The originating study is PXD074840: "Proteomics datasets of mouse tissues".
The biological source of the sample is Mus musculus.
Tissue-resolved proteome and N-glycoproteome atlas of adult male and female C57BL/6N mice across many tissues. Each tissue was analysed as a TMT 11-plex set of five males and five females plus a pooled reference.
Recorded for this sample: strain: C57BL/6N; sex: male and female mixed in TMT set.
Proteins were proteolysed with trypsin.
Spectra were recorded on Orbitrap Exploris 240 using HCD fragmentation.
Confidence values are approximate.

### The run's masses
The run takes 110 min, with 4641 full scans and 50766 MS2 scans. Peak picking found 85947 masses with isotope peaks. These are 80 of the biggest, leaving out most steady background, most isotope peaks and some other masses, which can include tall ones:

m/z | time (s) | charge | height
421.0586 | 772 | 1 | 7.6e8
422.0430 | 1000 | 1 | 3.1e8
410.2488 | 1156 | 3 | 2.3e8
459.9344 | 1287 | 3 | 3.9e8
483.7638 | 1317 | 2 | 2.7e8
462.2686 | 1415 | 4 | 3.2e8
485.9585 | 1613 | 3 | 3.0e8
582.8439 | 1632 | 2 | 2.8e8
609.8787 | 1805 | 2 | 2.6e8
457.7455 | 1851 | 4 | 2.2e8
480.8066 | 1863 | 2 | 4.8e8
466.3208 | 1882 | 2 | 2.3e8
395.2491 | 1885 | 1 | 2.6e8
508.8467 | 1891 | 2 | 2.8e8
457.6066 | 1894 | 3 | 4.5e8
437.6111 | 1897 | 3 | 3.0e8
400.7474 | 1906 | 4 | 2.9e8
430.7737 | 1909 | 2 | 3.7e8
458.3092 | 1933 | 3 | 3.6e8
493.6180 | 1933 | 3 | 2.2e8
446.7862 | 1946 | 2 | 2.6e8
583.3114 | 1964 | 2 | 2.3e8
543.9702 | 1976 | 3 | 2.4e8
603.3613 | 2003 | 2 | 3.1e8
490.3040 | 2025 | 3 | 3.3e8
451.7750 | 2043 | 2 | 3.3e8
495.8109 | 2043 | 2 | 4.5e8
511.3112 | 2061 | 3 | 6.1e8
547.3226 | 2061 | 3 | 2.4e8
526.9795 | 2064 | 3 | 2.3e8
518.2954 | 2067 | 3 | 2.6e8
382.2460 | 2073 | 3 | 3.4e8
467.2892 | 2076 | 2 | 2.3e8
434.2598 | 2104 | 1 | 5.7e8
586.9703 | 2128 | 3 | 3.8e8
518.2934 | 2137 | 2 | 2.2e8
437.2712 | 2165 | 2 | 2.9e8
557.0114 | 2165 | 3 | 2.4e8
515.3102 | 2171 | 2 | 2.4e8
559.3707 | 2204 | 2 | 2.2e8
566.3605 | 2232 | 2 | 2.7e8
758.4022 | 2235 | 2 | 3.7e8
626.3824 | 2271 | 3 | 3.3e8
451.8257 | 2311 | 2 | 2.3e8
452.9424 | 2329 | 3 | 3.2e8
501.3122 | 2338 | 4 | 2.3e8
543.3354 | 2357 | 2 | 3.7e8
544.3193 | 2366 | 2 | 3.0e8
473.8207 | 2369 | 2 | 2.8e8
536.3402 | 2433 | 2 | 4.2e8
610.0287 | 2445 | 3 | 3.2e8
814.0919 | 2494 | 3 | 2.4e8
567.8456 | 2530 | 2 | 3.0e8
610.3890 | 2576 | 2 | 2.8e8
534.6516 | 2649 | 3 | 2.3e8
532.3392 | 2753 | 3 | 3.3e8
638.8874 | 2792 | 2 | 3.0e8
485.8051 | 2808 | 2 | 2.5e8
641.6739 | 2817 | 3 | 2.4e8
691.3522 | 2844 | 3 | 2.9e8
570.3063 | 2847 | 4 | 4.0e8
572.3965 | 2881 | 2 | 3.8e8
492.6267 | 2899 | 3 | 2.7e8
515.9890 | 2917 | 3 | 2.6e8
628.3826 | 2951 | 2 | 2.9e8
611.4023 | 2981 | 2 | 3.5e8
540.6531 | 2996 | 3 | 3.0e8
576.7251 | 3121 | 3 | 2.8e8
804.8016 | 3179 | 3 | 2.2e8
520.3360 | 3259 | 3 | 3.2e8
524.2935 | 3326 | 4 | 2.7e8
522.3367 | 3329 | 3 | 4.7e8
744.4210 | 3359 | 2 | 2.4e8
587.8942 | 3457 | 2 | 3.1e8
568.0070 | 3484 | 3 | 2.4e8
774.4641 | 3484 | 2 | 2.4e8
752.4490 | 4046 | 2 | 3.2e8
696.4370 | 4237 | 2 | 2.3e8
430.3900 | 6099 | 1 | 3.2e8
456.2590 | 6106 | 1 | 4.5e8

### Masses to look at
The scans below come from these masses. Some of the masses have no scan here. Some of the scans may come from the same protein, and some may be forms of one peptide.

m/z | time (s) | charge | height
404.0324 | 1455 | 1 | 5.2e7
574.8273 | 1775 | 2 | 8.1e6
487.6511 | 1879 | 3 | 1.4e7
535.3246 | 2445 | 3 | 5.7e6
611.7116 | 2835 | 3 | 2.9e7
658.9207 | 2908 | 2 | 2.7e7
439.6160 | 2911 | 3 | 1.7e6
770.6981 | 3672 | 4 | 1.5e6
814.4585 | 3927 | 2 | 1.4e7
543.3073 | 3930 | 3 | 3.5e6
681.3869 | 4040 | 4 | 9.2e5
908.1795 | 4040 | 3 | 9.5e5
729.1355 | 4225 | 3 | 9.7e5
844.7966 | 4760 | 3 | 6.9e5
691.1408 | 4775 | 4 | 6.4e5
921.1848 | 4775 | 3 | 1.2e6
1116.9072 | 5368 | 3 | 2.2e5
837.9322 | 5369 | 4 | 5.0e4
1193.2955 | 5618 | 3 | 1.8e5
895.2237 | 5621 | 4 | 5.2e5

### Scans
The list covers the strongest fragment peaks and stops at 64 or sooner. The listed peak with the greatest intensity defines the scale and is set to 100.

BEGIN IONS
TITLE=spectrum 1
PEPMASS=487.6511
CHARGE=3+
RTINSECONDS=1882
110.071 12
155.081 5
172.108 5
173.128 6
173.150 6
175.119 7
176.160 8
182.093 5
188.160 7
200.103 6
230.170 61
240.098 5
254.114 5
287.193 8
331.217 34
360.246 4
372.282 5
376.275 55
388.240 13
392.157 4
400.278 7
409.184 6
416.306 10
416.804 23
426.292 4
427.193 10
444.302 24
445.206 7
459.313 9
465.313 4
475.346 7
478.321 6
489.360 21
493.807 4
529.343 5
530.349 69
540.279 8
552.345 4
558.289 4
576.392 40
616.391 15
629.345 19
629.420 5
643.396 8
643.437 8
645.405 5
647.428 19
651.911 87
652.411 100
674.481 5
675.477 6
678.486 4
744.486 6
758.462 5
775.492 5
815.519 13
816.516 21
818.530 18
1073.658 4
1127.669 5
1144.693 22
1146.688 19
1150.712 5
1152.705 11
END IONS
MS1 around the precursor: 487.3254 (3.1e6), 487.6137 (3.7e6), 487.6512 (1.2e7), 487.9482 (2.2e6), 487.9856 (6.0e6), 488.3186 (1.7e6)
Identified fragments: intact tag (230.170), b1 (287.193), a2 (372.282), y1 (376.275), b2 (400.278), y3²⁺ (416.804), y4-H2O²⁺ (465.313), y2 (475.346), b5²⁺ (493.807), b4 (629.345)
Peptide matches:
#1 [TMT6plex]-GLNDK[TMT6plex]VK[TMT6plex] 0.90
Source protein: Trifunctional enzyme subunit alpha, mitochondrial (Hadha, Q8BMS1)

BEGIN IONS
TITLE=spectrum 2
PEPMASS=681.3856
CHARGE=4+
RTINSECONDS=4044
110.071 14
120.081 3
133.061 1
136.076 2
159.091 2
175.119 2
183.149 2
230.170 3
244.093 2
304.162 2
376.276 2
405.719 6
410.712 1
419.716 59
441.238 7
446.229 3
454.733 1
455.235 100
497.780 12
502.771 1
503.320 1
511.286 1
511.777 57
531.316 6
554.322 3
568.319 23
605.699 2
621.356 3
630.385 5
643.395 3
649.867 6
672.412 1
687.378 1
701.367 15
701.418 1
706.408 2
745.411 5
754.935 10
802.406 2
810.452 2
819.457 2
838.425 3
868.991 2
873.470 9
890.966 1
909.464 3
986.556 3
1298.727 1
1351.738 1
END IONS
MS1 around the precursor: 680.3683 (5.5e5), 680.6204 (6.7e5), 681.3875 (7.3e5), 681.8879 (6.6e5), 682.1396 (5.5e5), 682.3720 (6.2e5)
Identified fragments: y1 (175.119), intact tag (230.170), y2 (304.162), a3 (503.320), b3 (531.316), y9²⁺ (621.356), b4 (630.385), y10²⁺ (649.867), y11²⁺ (706.408), b5 (745.411), y12²⁺ (754.935), y13-H2O²⁺ (810.452), y13²⁺ (819.457), y14²⁺ (868.991), b6 (873.470), b7 (986.556), y10 (1298.727)
Peptide matches:
#1 [TMT6plex]-MGLVDQLVEPLGPGIK[TMT6plex]SPEER 0.99
Source protein: Trifunctional enzyme subunit alpha, mitochondrial (Hadha, Q8BMS1)

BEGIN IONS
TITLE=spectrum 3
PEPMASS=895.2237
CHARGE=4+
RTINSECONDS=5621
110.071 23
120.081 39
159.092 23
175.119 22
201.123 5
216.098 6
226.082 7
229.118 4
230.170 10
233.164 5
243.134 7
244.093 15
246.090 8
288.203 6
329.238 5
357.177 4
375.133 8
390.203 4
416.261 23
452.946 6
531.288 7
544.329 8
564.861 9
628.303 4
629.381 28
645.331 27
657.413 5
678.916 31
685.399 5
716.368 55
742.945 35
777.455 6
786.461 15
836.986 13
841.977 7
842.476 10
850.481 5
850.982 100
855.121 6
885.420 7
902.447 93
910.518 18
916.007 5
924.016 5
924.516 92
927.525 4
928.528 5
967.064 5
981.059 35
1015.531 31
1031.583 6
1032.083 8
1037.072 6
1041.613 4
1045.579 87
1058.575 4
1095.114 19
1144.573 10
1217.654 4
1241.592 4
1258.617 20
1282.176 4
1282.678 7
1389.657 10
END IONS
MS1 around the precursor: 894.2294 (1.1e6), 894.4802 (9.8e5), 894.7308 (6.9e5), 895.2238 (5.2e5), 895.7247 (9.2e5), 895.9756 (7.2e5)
Identified fragments: immonium F (120.081), immonium W (159.092), y1 (175.119), int EV-CO (201.123), int NT (216.098), int NE-H2O (226.082), int EV (229.118), intact tag (230.170), int IE (243.134), int NE (244.093), int MN (246.090), y2 (288.203), b1 (329.238), int EVQ (357.177), int MNE (375.133), int EFI (390.203), y3 (416.261), y4 (531.288), b3 (544.329), b6²⁺ (564.861), y5-NH3 (628.303), b7²⁺ (629.381), y5 (645.331), b4 (657.413), b8²⁺ (678.916), y6 (716.368), b9²⁺ (742.945), b10-H2O²⁺ (777.455), b10²⁺ (786.461), b11-H2O²⁺ (841.977), b11-NH3²⁺ (842.476), b11²⁺ (850.982), y7-NH3 (885.420), y7 (902.447), b12-NH3²⁺ (916.007), b12²⁺ (924.516), b13²⁺ (981.059), y8 (1015.531), b14-NH3²⁺ (1037.072), b14²⁺ (1045.579), b15²⁺ (1095.114), y9 (1144.573), b17²⁺ (1217.654), y10-NH3 (1241.592), y10 (1258.617), b18²⁺ (1282.176), b18²⁺ iso1 (1282.678), y11 (1389.657)
Peptide matches:
#1 [TMT6plex]-VNTLNK[TMT6plex]EVQSEFIEVMNEIWANDQIR 0.99
Source protein: Trifunctional enzyme subunit alpha, mitochondrial (Hadha, Q8BMS1)

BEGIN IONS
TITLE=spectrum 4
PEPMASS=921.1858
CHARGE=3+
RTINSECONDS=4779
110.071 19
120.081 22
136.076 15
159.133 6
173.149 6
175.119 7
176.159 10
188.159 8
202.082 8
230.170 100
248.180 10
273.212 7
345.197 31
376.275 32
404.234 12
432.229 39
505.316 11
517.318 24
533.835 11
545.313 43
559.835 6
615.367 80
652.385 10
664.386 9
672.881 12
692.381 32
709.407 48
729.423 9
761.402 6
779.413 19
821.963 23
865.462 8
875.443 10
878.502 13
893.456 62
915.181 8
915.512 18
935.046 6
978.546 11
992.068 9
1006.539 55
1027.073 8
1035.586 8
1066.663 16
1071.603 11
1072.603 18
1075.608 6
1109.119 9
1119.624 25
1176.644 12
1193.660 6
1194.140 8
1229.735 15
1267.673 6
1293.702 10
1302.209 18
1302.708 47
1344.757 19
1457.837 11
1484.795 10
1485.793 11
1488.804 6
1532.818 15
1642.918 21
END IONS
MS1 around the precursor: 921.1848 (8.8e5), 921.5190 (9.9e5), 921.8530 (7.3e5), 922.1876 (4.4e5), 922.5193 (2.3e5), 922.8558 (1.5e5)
Identified fragments: immonium F (120.081), immonium Y (136.076), int SN (202.082), intact tag (230.170), b1 (345.197), y1 (376.275), a2 (404.234), b2 (432.229), y2 (505.316), a3 (517.318), y5²⁺ (533.835), b3 (545.313), y6²⁺ (615.367), y3 (652.385), a4 (664.386), y7²⁺ (672.881), b4 (692.381), y4 (709.407), y8²⁺ (729.423), b5-H2O (761.402), b5 (779.413), y10²⁺ (821.963), a6 (865.462), b6-H2O (875.443), y11²⁺ (878.502), b6 (893.456), precursor-H2O³⁺ (915.181), precursor-NH3³⁺ (915.512), y12²⁺ (935.046), a7 (978.546), y13²⁺ (992.068), b7 (1006.539), b14²⁺ (1027.073), y14²⁺ (1035.586), y5 (1066.663), y15²⁺ (1109.119), b8 (1119.624), b9 (1176.644), y6 (1229.735), y7 (1344.757), y8 (1457.837), b12 (1532.818), y10 (1642.918)
Peptide matches:
#1 [TMT6plex]-DSIFSNLIGQLDYK[TMT6plex]GFEK[TMT6plex] 0.99
Source protein: Trifunctional enzyme subunit alpha, mitochondrial (Hadha, Q8BMS1)

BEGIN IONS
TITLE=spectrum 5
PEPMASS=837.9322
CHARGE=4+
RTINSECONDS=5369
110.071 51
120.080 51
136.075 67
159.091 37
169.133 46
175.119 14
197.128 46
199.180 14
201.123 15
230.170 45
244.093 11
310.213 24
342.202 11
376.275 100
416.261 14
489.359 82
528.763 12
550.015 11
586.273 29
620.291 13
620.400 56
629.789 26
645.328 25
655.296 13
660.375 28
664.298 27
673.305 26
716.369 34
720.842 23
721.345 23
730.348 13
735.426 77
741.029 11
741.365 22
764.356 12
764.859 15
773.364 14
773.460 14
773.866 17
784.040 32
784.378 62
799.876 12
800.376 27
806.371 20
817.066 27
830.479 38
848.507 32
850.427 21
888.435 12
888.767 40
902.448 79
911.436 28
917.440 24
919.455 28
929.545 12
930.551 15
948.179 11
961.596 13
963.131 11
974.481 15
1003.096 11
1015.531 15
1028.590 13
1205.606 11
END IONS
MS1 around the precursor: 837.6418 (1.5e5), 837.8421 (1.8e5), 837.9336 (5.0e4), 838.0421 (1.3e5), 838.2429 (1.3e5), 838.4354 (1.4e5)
Against scan 3, the neutral mass is about 229.17 Da lighter. Recurring here: scan 3's y1, y3, y5, y6, y7 and y8.
Identified fragments: immonium F (120.080), immonium W (159.091), y1 (175.119), intact tag (230.170), y3 (416.261), y5 (645.328), y6 (716.369), y13-H2O²⁺ (800.376), y7 (902.448), y8 (1015.531), b7 (1028.590)
Peptide matches:
#1 VNTLNK[TMT6plex]EVQSEFIEVMNEIWANDQIR 0.90
Source protein: Trifunctional enzyme subunit alpha, mitochondrial (Hadha, Q8BMS1)

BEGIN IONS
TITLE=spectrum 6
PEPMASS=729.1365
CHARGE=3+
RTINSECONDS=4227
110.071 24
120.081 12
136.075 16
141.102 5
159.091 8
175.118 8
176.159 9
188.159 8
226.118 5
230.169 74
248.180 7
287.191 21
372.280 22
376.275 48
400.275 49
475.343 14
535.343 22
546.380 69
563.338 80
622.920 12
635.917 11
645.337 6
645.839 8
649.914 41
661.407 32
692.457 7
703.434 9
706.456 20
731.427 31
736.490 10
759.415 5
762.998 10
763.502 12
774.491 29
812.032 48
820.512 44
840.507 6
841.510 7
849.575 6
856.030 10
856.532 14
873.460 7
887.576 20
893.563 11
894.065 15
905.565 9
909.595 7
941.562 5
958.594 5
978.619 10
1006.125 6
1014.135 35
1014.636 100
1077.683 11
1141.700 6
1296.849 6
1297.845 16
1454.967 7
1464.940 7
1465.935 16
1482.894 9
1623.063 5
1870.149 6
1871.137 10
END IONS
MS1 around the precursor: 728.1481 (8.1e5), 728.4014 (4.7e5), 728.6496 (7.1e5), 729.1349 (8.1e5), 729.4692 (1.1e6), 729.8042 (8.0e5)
Identified fragments: immonium Y (136.075), intact tag (230.169), b1 (287.191), a2 (372.280), y1 (376.275), b2 (400.275), y2 (475.343), a3 (535.343), y3 (546.380), b3 (563.338), y7²⁺ (622.920), b8²⁺ (649.914), y4 (661.407), a5 (703.434), b9²⁺ (706.456), b5 (731.427), int PAPLK[TMT6plex] (736.490), b10²⁺ (762.998), y10²⁺ (763.502), y5 (774.491), y11²⁺ (812.032), b11²⁺ (820.512), int PAPLK[TMT6plex]I (849.575), b12²⁺ (856.030), b12²⁺ iso1 (856.532), y6 (887.576), y12²⁺ (893.563), y12²⁺ iso1 (894.065), b13²⁺ (905.565), int PLK[TMT6plex]IID (909.595), b7 (941.562), y9 (1454.967), y11 (1623.063)
Peptide matches:
#1 [TMT6plex]-GLYPAPLK[TMT6plex]IIDAVK[TMT6plex] 0.99
Source protein: Trifunctional enzyme subunit alpha, mitochondrial (Hadha, Q8BMS1)

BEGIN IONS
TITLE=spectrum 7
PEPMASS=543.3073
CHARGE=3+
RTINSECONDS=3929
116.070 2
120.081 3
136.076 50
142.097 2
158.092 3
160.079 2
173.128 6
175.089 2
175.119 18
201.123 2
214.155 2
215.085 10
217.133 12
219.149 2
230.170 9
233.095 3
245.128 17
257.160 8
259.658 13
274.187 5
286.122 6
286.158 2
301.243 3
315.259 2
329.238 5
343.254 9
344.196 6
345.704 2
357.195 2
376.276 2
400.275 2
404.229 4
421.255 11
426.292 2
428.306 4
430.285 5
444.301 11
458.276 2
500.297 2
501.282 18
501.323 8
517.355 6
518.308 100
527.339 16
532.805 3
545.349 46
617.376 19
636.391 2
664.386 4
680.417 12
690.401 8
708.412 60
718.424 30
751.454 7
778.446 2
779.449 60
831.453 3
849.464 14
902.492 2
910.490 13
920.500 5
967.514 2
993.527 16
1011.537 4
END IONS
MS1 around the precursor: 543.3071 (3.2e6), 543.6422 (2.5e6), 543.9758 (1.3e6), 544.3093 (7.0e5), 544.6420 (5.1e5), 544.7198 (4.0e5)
Identified fragments: immonium F (120.081), immonium Y (136.076), y1-NH3 (158.092), int TV-CO (173.128), y1 (175.119), int TV (201.123), int MT-H2O (215.085), int PF-CO (217.133), intact tag (230.170), int MT (233.095), int PF (245.128), y2-NH3 (257.160), y4²⁺ (259.658), y2 (274.187), a1 (315.259), b1 (343.254), int VPF (344.196), y3-NH3 (404.229), y3 (421.255), b2-H2O (426.292), b2 (444.301), y4-H2O (500.297), y4-NH3 (501.282), a3 (517.355), y4 (518.308), b3-H2O (527.339), b3 (545.349), y5 (617.376), a4 (680.417), b4-H2O (690.401), b4 (708.412), y6 (718.424), a5 (751.454), b5 (779.449), y7-H2O (831.453), y7 (849.464), y8-H2O (902.492), b6 (910.490), y8 (920.500), b7-H2O (993.527), b7 (1011.537)
Peptide matches:
#1 [TMT6plex]-LTTYAMTVPFVR 0.99
Source protein: Trifunctional enzyme subunit alpha, mitochondrial (Hadha, Q8BMS1)

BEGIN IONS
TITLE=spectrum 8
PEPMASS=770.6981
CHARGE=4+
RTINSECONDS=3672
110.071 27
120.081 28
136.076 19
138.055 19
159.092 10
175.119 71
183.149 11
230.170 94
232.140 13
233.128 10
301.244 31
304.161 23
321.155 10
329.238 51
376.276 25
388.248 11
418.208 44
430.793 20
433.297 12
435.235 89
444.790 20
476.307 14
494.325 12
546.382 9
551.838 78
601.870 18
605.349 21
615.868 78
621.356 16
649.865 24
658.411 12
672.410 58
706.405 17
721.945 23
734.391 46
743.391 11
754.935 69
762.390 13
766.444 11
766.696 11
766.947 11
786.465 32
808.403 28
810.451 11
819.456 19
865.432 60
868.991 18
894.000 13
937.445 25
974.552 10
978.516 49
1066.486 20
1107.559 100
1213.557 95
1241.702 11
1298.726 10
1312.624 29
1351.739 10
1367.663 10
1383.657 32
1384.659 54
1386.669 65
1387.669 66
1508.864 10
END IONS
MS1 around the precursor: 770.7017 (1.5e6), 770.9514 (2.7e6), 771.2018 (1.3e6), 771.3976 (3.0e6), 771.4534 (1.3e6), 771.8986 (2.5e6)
Against scan 2, the neutral mass is about 357.25 Da heavier. Shared peaks include scan 2's y2, y9²⁺, y10, y10²⁺, y11²⁺, y12²⁺, y13²⁺ and y14²⁺.
Identified fragments: y1 (175.119), intact tag (230.170), y2 (304.161), b3²⁺ (388.248), b4²⁺ (444.790), b5²⁺ (494.325), b6²⁺ (551.838), b7²⁺ (615.868), y9²⁺ (621.356), y10²⁺ (649.865), b8²⁺ (672.410), y11²⁺ (706.405), b9²⁺ (721.945), y12²⁺ (754.935), precursor-NH3⁴⁺ (766.444), precursor-NH3⁴⁺ iso1 (766.696), precursor-NH3⁴⁺ iso2 (766.947), b10²⁺ (786.465), y13-H2O²⁺ (810.451), y13²⁺ (819.456), y14²⁺ (868.991), y6 (974.552), y9 (1241.702), y10 (1298.726), y12 (1508.864)
Peptide matches:
#1 [TMT6plex]-K[TMT6plex]MGLVDQLVEPLGPGIK[TMT6plex]SPEER 0.99
Source protein: Trifunctional enzyme subunit alpha, mitochondrial (Hadha, Q8BMS1)
Probably mixed in: [TMT6plex]-VFEEMIEPYR (2+, m/z 771.40): y3 (435.235), b2 (476.307), b3 (605.349), b4 (734.391), y6 (808.403), b5 (865.432), y7 (937.445), b6 (978.516), y8 (1066.486), b7 (1107.559), y9 (1213.557)

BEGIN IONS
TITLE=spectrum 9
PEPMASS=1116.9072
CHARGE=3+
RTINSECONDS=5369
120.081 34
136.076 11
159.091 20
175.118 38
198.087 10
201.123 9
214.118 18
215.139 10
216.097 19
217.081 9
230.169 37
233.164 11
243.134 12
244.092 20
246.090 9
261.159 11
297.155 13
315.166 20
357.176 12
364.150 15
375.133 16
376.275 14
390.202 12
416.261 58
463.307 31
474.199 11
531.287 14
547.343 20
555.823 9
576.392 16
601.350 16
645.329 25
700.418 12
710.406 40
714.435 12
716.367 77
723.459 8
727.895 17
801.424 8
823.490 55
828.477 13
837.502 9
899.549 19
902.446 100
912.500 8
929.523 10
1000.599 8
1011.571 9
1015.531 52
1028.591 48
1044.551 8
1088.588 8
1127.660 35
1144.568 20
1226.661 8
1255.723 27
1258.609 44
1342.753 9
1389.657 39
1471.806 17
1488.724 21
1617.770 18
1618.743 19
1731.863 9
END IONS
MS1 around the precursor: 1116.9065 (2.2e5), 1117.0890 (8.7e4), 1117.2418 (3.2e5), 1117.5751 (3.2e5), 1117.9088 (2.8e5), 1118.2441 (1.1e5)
Same neutral mass as scan 5, in a different charge state and at about the same time. The peaks in common include that scan's b7, y1, y3, y5, y6, y7 and y8.
Identified fragments: immonium F (120.081), immonium W (159.091), y1 (175.118), int NT-H2O (198.087), b2 (214.118), int TL (215.139), int NT (216.097), int SE (217.081), intact tag (230.169), int FI-CO (233.164), int IE (243.134), int NE (244.092), int MN (246.090), int FI (261.159), b3-H2O (297.155), b3 (315.166), int EVQ (357.176), int SEF (364.150), int MNE (375.133), int EFI (390.202), y3 (416.261), int EVMN (474.199), y4 (531.287), b8-NH3²⁺ (555.823), int NK[TMT6plex]E (601.350), y5 (645.329), int NK[TMT6plex]EV (700.418), int LNK[TMT6plex]E (714.435), y6 (716.367), b12-NH3²⁺ (801.424), b6 (899.549), y7 (902.446), a7 (1000.599), b7-NH3 (1011.571), y8 (1015.531), b7 (1028.591), b8 (1127.660), y9 (1144.568), b9 (1255.723), y10 (1258.609), b10 (1342.753), y11 (1389.657), y12 (1488.724), y13 (1617.770)
Peptide matches:
#1 VNTLNK[TMT6plex]EVQSEFIEVMNEIWANDQIR 0.99
Source protein: Trifunctional enzyme subunit alpha, mitochondrial (Hadha, Q8BMS1)

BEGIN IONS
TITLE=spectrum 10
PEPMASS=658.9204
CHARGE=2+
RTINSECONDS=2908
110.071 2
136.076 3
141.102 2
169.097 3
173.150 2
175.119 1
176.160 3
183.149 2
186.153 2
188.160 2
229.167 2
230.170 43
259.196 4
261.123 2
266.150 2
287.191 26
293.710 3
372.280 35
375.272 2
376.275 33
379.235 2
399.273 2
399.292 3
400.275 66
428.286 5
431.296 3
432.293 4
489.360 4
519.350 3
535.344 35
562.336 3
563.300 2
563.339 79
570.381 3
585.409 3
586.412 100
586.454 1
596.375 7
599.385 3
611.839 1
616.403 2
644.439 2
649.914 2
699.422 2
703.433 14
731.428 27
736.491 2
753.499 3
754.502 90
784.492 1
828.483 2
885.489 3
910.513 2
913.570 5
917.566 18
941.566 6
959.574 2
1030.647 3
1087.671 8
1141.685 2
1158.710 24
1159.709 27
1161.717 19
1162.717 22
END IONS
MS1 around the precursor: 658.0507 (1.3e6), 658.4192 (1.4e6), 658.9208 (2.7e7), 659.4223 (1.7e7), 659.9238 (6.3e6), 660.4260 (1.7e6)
Compared with scan 6, the neutral mass is about 868.56 Da lighter. Recurring here: scan 6's b1, b2, b3, b5, b7 and y1. Moved by the same mass: that scan's y9 to 586.412 (y3 here), y11 to 754.502 (y5 here).
Identified fragments: immonium Y (136.076), int PA-CO (141.102), int PA (169.097), intact tag (230.170), a1 (259.196), int YP (261.123), int PAP (266.150), b1 (287.191), a2 (372.280), y1 (376.275), int PAPL (379.235), b2 (400.275), y2 (489.360), a3 (535.344), b3 (563.339), y3 (586.412), precursor-H2O²⁺ (649.914), a5 (703.433), b5 (731.428), y5 (754.502), b6 (828.483), a7 (913.570), y6 (917.566), b7 (941.566), y7 (1030.647)
Peptide matches:
#1 [TMT6plex]-GLYPAPLK[TMT6plex] 0.99
Source protein: Trifunctional enzyme subunit alpha, mitochondrial (Hadha, Q8BMS1)

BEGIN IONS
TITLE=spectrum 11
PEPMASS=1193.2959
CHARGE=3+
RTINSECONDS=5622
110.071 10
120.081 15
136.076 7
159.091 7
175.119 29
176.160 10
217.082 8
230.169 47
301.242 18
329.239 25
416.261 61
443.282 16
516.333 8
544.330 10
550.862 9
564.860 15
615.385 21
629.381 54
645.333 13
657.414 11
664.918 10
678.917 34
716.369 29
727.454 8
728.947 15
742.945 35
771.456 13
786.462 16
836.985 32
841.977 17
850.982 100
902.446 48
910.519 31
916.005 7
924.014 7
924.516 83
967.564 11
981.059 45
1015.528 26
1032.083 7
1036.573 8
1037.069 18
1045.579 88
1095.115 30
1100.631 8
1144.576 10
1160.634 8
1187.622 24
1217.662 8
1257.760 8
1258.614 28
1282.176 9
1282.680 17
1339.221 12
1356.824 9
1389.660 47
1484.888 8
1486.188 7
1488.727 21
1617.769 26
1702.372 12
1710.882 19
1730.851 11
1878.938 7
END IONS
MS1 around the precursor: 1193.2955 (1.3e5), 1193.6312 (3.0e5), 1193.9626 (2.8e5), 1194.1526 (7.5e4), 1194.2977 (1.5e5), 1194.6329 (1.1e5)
The same neutral mass as scan 3, in a different charge state and at about the same time. Recurring here: that scan's y3, y5, y6, y7, y8, y9, y10 and y11.
Identified fragments: immonium F (120.081), immonium W (159.091), y1 (175.119), int SE (217.082), intact tag (230.169), a1 (301.242), b1 (329.239), y3 (416.261), b2 (443.282), a3 (516.333), b3 (544.330), b6²⁺ (564.860), b7²⁺ (629.381), y5 (645.333), b4 (657.414), b8²⁺ (678.917), y6 (716.369), b9²⁺ (742.945), b5 (771.456), b10²⁺ (786.462), b11-H2O²⁺ (841.977), b11²⁺ (850.982), y7 (902.446), b12-NH3²⁺ (916.005), b12²⁺ (924.516), b13²⁺ (981.059), y8 (1015.528), b14-H2O²⁺ (1036.573), b14-NH3²⁺ (1037.069), b14²⁺ (1045.579), b15²⁺ (1095.115), y9 (1144.576), b16²⁺ (1160.634), precursor-NH3³⁺ (1187.622), b17²⁺ (1217.662), b7 (1257.760), y10 (1258.614), b18²⁺ (1282.176), b18²⁺ iso1 (1282.680), b8 (1356.824), y11 (1389.660), b9 (1484.888), y12 (1488.727), y13 (1617.769), b25²⁺ (1702.372), y14 (1730.851)
Peptide matches:
#1 [TMT6plex]-VNTLNK[TMT6plex]EVQSEFIEVMNEIWANDQIR 0.99
Source protein: Trifunctional enzyme subunit alpha, mitochondrial (Hadha, Q8BMS1)

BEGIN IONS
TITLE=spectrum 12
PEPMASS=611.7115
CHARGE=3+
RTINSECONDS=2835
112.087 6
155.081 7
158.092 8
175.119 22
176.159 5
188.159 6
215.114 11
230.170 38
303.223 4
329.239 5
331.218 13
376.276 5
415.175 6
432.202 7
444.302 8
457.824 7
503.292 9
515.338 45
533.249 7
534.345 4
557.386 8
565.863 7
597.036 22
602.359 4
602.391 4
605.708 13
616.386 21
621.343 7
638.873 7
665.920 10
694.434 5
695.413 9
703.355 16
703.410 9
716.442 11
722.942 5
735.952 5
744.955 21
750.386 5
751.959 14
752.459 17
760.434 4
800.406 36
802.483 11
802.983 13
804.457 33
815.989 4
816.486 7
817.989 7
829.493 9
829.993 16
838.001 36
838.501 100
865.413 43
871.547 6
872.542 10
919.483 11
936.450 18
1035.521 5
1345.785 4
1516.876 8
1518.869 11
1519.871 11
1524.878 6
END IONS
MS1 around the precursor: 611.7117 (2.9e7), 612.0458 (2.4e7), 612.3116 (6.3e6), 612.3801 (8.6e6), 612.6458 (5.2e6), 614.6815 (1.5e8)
Identified fragments: immonium R-NH3 (112.087), y1-NH3 (158.092), y1 (175.119), y2-NH3 (215.114), intact tag (230.170), a1 (303.223), b1 (331.218), b2 (444.302), b4²⁺ (457.824), y5 (503.292), b5²⁺ (515.338), b3 (557.386), b6²⁺ (565.863), y6 (602.359), precursor-H2O³⁺ (605.708), b7²⁺ (616.386), y10²⁺ (638.873), b8²⁺ (665.920), y11²⁺ (695.413), y7 (703.410), b9²⁺ (716.442), b10-H2O²⁺ (735.952), b10²⁺ (744.955), y12²⁺ (751.959), y12²⁺ iso1 (752.459), y8 (804.457), y9 (919.483)
Peptide matches:
#1 [TMT6plex]-TLLK[TMT6plex]DTTVTGLGR 0.99
Source protein: Trifunctional enzyme subunit alpha, mitochondrial (Hadha, Q8BMS1)
Probably mixed in: [TMT6plex]-VYEEDAVPGLTPC[Carbamidomethyl]R (3+, m/z 612.31): y3 (432.202), y4 (533.249), b3 (621.343), y6 (703.355), b4 (750.386), y7 (800.406), b5 (865.413), b6 (936.450), b7 (1035.521)

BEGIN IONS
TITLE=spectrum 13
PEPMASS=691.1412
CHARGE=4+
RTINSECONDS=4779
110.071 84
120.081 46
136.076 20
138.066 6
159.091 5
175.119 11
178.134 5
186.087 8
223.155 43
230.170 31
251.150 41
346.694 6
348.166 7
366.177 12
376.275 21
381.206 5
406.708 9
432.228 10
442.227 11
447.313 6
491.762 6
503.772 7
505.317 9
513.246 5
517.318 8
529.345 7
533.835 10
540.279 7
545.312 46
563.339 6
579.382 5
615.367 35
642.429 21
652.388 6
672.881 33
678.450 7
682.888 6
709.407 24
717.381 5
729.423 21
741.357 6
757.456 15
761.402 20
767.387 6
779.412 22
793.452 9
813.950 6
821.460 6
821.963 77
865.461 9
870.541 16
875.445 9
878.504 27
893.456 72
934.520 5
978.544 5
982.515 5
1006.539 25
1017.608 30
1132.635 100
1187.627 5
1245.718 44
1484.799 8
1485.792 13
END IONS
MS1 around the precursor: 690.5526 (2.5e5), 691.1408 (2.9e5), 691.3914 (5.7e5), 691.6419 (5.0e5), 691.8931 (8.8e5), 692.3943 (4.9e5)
The same neutral mass as scan 4, at another charge and at about the same time. Shared peaks include scan 4's y3, y4, y5²⁺, y6²⁺, y7²⁺, y8²⁺, y10²⁺ and y11²⁺.
Identified fragments: immonium F (120.081), immonium Y (136.076), int GQ (186.087), intact tag (230.170), y4-NH3²⁺ (346.694), y1 (376.275), b2 (432.228), y2 (505.317), a3 (517.318), y5²⁺ (533.835), b3 (545.312), y6²⁺ (615.367), y3 (652.388), y7²⁺ (672.881), y4 (709.407), y8²⁺ (729.423), b5-H2O (761.402), b5 (779.412), y9²⁺ (793.452), y10²⁺ (821.963), a6 (865.461), b6-H2O (875.445), y11²⁺ (878.504), b6 (893.456), a7 (978.544), b7 (1006.539)
Peptide matches:
#1 [TMT6plex]-DSIFSNLIGQLDYK[TMT6plex]GFEK[TMT6plex] 0.99
Source protein: Trifunctional enzyme subunit alpha, mitochondrial (Hadha, Q8BMS1)

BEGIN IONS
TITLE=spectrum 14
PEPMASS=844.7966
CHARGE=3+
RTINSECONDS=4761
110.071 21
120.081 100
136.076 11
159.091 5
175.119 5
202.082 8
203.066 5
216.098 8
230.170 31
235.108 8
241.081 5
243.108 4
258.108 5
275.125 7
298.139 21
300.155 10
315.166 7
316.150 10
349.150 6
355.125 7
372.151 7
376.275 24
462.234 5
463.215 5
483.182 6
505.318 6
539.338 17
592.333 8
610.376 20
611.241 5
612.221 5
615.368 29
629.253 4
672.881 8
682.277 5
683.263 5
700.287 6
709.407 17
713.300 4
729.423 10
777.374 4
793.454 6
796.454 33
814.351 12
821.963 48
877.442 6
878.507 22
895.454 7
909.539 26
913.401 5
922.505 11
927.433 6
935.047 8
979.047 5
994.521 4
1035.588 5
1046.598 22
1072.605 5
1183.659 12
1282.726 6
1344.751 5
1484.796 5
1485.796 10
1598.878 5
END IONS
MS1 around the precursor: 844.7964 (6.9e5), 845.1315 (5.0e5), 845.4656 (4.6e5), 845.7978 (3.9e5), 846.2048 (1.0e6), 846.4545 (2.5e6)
Compared with scan 4, this peptide measures about 229.17 Da lighter. The peaks in common include scan 4's y6²⁺, y7, y7²⁺, y8²⁺, y10²⁺, y11²⁺, y12²⁺ and y14²⁺. Moved by the same mass: that scan's b2 to 203.066, b3 to 316.150, b4 to 463.215, b7 to 777.374.
Identified fragments: immonium F (120.081), immonium Y (136.076), int SN (202.082), b2 (203.066), intact tag (230.170), int FS (235.108), b3-H2O (298.139), int SNL (315.166), b3 (316.150), int FSN (349.150), y1 (376.275), int IFSN (462.234), b4 (463.215), y2 (505.318), y6²⁺ (615.368), y7²⁺ (672.881), y4 (709.407), y8²⁺ (729.423), b7 (777.374), y9²⁺ (793.454), y10²⁺ (821.963), y11²⁺ (878.507), y12²⁺ (935.047), y14²⁺ (1035.588), y7 (1344.751)
Peptide matches:
#1 DSIFSNLIGQLDYK[TMT6plex]GFEK[TMT6plex] 0.99
Source protein: Trifunctional enzyme subunit alpha, mitochondrial (Hadha, Q8BMS1)

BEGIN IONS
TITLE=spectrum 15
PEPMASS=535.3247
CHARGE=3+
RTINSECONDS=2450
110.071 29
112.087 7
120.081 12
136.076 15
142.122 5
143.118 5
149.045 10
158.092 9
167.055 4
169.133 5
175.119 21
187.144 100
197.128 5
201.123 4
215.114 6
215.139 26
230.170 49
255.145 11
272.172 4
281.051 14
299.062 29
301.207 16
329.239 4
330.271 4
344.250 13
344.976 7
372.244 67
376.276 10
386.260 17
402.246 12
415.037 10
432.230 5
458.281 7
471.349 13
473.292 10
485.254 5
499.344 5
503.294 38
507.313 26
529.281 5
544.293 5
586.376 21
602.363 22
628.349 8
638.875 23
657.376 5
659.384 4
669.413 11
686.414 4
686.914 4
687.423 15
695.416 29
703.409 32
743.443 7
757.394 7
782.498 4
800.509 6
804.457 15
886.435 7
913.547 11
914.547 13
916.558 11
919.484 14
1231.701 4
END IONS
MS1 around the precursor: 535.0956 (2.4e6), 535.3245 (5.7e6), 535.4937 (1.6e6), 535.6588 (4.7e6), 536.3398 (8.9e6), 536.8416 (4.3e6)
Compared with scan 12, the neutral mass is about 229.16 Da lighter. Shared peaks include scan 12's y1, y5, y6, y7, y8, y9, y10²⁺ and y11²⁺. Shifted by that mass: that scan's b2 to 215.139.
Identified fragments: immonium R-NH3 (112.087), y1-NH3 (158.092), y1 (175.119), a2 (187.144), b2-H2O (197.128), int TV (201.123), y2-NH3 (215.114), b2 (215.139), intact tag (230.170), y4 (402.246), int LK[TMT6plex] (471.349), int K[TMT6plex]D (473.292), y5 (503.294), int LK[TMT6plex]D (586.376), y6 (602.363), y10²⁺ (638.875), y11-H2O²⁺ (686.414), b11²⁺ (686.914), int LK[TMT6plex]DT (687.423), y11²⁺ (695.416), y7 (703.409), y12-NH3²⁺ (743.443), b5-H2O (782.498), b5 (800.509), y8 (804.457), y9 (919.484)
Peptide matches:
#1 TLLK[TMT6plex]DTTVTGLGR 0.99
Source protein: Trifunctional enzyme subunit alpha, mitochondrial (Hadha, Q8BMS1)

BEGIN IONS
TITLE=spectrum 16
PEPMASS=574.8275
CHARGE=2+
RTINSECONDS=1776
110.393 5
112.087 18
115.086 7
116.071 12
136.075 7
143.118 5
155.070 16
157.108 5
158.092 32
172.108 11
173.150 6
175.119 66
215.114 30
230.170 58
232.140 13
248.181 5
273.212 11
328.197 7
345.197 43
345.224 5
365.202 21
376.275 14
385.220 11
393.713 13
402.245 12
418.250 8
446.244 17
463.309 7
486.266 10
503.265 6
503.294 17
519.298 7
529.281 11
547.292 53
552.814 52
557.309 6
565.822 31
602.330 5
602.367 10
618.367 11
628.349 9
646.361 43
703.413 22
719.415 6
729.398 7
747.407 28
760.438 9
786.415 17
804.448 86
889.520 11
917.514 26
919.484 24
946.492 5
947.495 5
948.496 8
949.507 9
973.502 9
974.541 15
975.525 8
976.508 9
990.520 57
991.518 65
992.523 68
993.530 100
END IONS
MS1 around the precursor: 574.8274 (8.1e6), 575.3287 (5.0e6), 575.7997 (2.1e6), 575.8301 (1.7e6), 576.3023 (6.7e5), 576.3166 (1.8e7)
Compared with scan 15, the neutral mass is about 455.31 Da lighter. Recurring here: that scan's y1, y4, y5, y6 and y7. Moved by the same mass: that scan's b5 to 345.197 (b1 here).
Identified fragments: immonium R-NH3 (112.087), y1-H2O (157.108), y1-NH3 (158.092), y1 (175.119), y2-NH3 (215.114), intact tag (230.170), y2 (232.140), y3-NH3 (328.197), b1 (345.197), y3 (345.224), y4-NH3 (385.220), y4 (402.245), a2 (418.250), b2 (446.244), y5-NH3 (486.266), y5 (503.294), a3 (519.298), b3-H2O (529.281), b3 (547.292), precursor-H2O²⁺ (565.822), y6 (602.367), a4 (618.367), b4-H2O (628.349), b4 (646.361), y7 (703.413), a5 (719.415), b5-H2O (729.398), b5 (747.407), b6-H2O (786.415), a7 (889.520), b7 (917.514), b8 (974.541)
Peptide matches:
#1 [TMT6plex]-DTTVTGLGR 0.99
Source protein: Trifunctional enzyme subunit alpha, mitochondrial (Hadha, Q8BMS1)

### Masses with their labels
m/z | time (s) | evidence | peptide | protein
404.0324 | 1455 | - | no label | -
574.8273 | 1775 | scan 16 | [TMT6plex]-DTTVTGLGR | Hadha
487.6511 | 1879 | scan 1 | [TMT6plex]-GLNDK[TMT6plex]VK[TMT6plex] | Hadha
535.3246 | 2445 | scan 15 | TLLK[TMT6plex]DTTVTGLGR | Hadha
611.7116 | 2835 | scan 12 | [TMT6plex]-TLLK[TMT6plex]DTTVTGLGR | Hadha
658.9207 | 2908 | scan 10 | [TMT6plex]-GLYPAPLK[TMT6plex] | Hadha
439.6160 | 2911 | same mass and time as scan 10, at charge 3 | [TMT6plex]-GLYPAPLK[TMT6plex] | Hadha
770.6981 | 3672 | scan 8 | [TMT6plex]-K[TMT6plex]MGLVDQLVEPLGPGIK[TMT6plex]SPEER | Hadha
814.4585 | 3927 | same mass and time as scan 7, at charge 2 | [TMT6plex]-LTTYAMTVPFVR | Hadha
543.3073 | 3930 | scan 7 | [TMT6plex]-LTTYAMTVPFVR | Hadha
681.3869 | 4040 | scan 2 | [TMT6plex]-MGLVDQLVEPLGPGIK[TMT6plex]SPEER | Hadha
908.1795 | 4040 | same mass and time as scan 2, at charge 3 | [TMT6plex]-MGLVDQLVEPLGPGIK[TMT6plex]SPEER | Hadha
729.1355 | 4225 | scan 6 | [TMT6plex]-GLYPAPLK[TMT6plex]IIDAVK[TMT6plex] | Hadha
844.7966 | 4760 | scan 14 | DSIFSNLIGQLDYK[TMT6plex]GFEK[TMT6plex] | Hadha
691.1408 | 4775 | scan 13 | [TMT6plex]-DSIFSNLIGQLDYK[TMT6plex]GFEK[TMT6plex] | Hadha
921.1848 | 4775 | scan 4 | [TMT6plex]-DSIFSNLIGQLDYK[TMT6plex]GFEK[TMT6plex] | Hadha
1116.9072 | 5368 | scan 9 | VNTLNK[TMT6plex]EVQSEFIEVMNEIWANDQIR | Hadha
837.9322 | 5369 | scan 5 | VNTLNK[TMT6plex]EVQSEFIEVMNEIWANDQIR | Hadha
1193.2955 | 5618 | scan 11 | [TMT6plex]-VNTLNK[TMT6plex]EVQSEFIEVMNEIWANDQIR | Hadha
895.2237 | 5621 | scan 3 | [TMT6plex]-VNTLNK[TMT6plex]EVQSEFIEVMNEIWANDQIR | Hadha

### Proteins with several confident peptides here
- Scans 1, 2, 3, 4, 5, 6, 7, 8, 9, 10, 11, 12, 13, 14, 15 and 16: 10 peptides of Trifunctional enzyme subunit alpha, mitochondrial (Hadha, Q8BMS1). These scans cover residues 61-86, 214-235, 268-279, 296-309, 387-399, 407-413 and 423-440 of its 763 residues.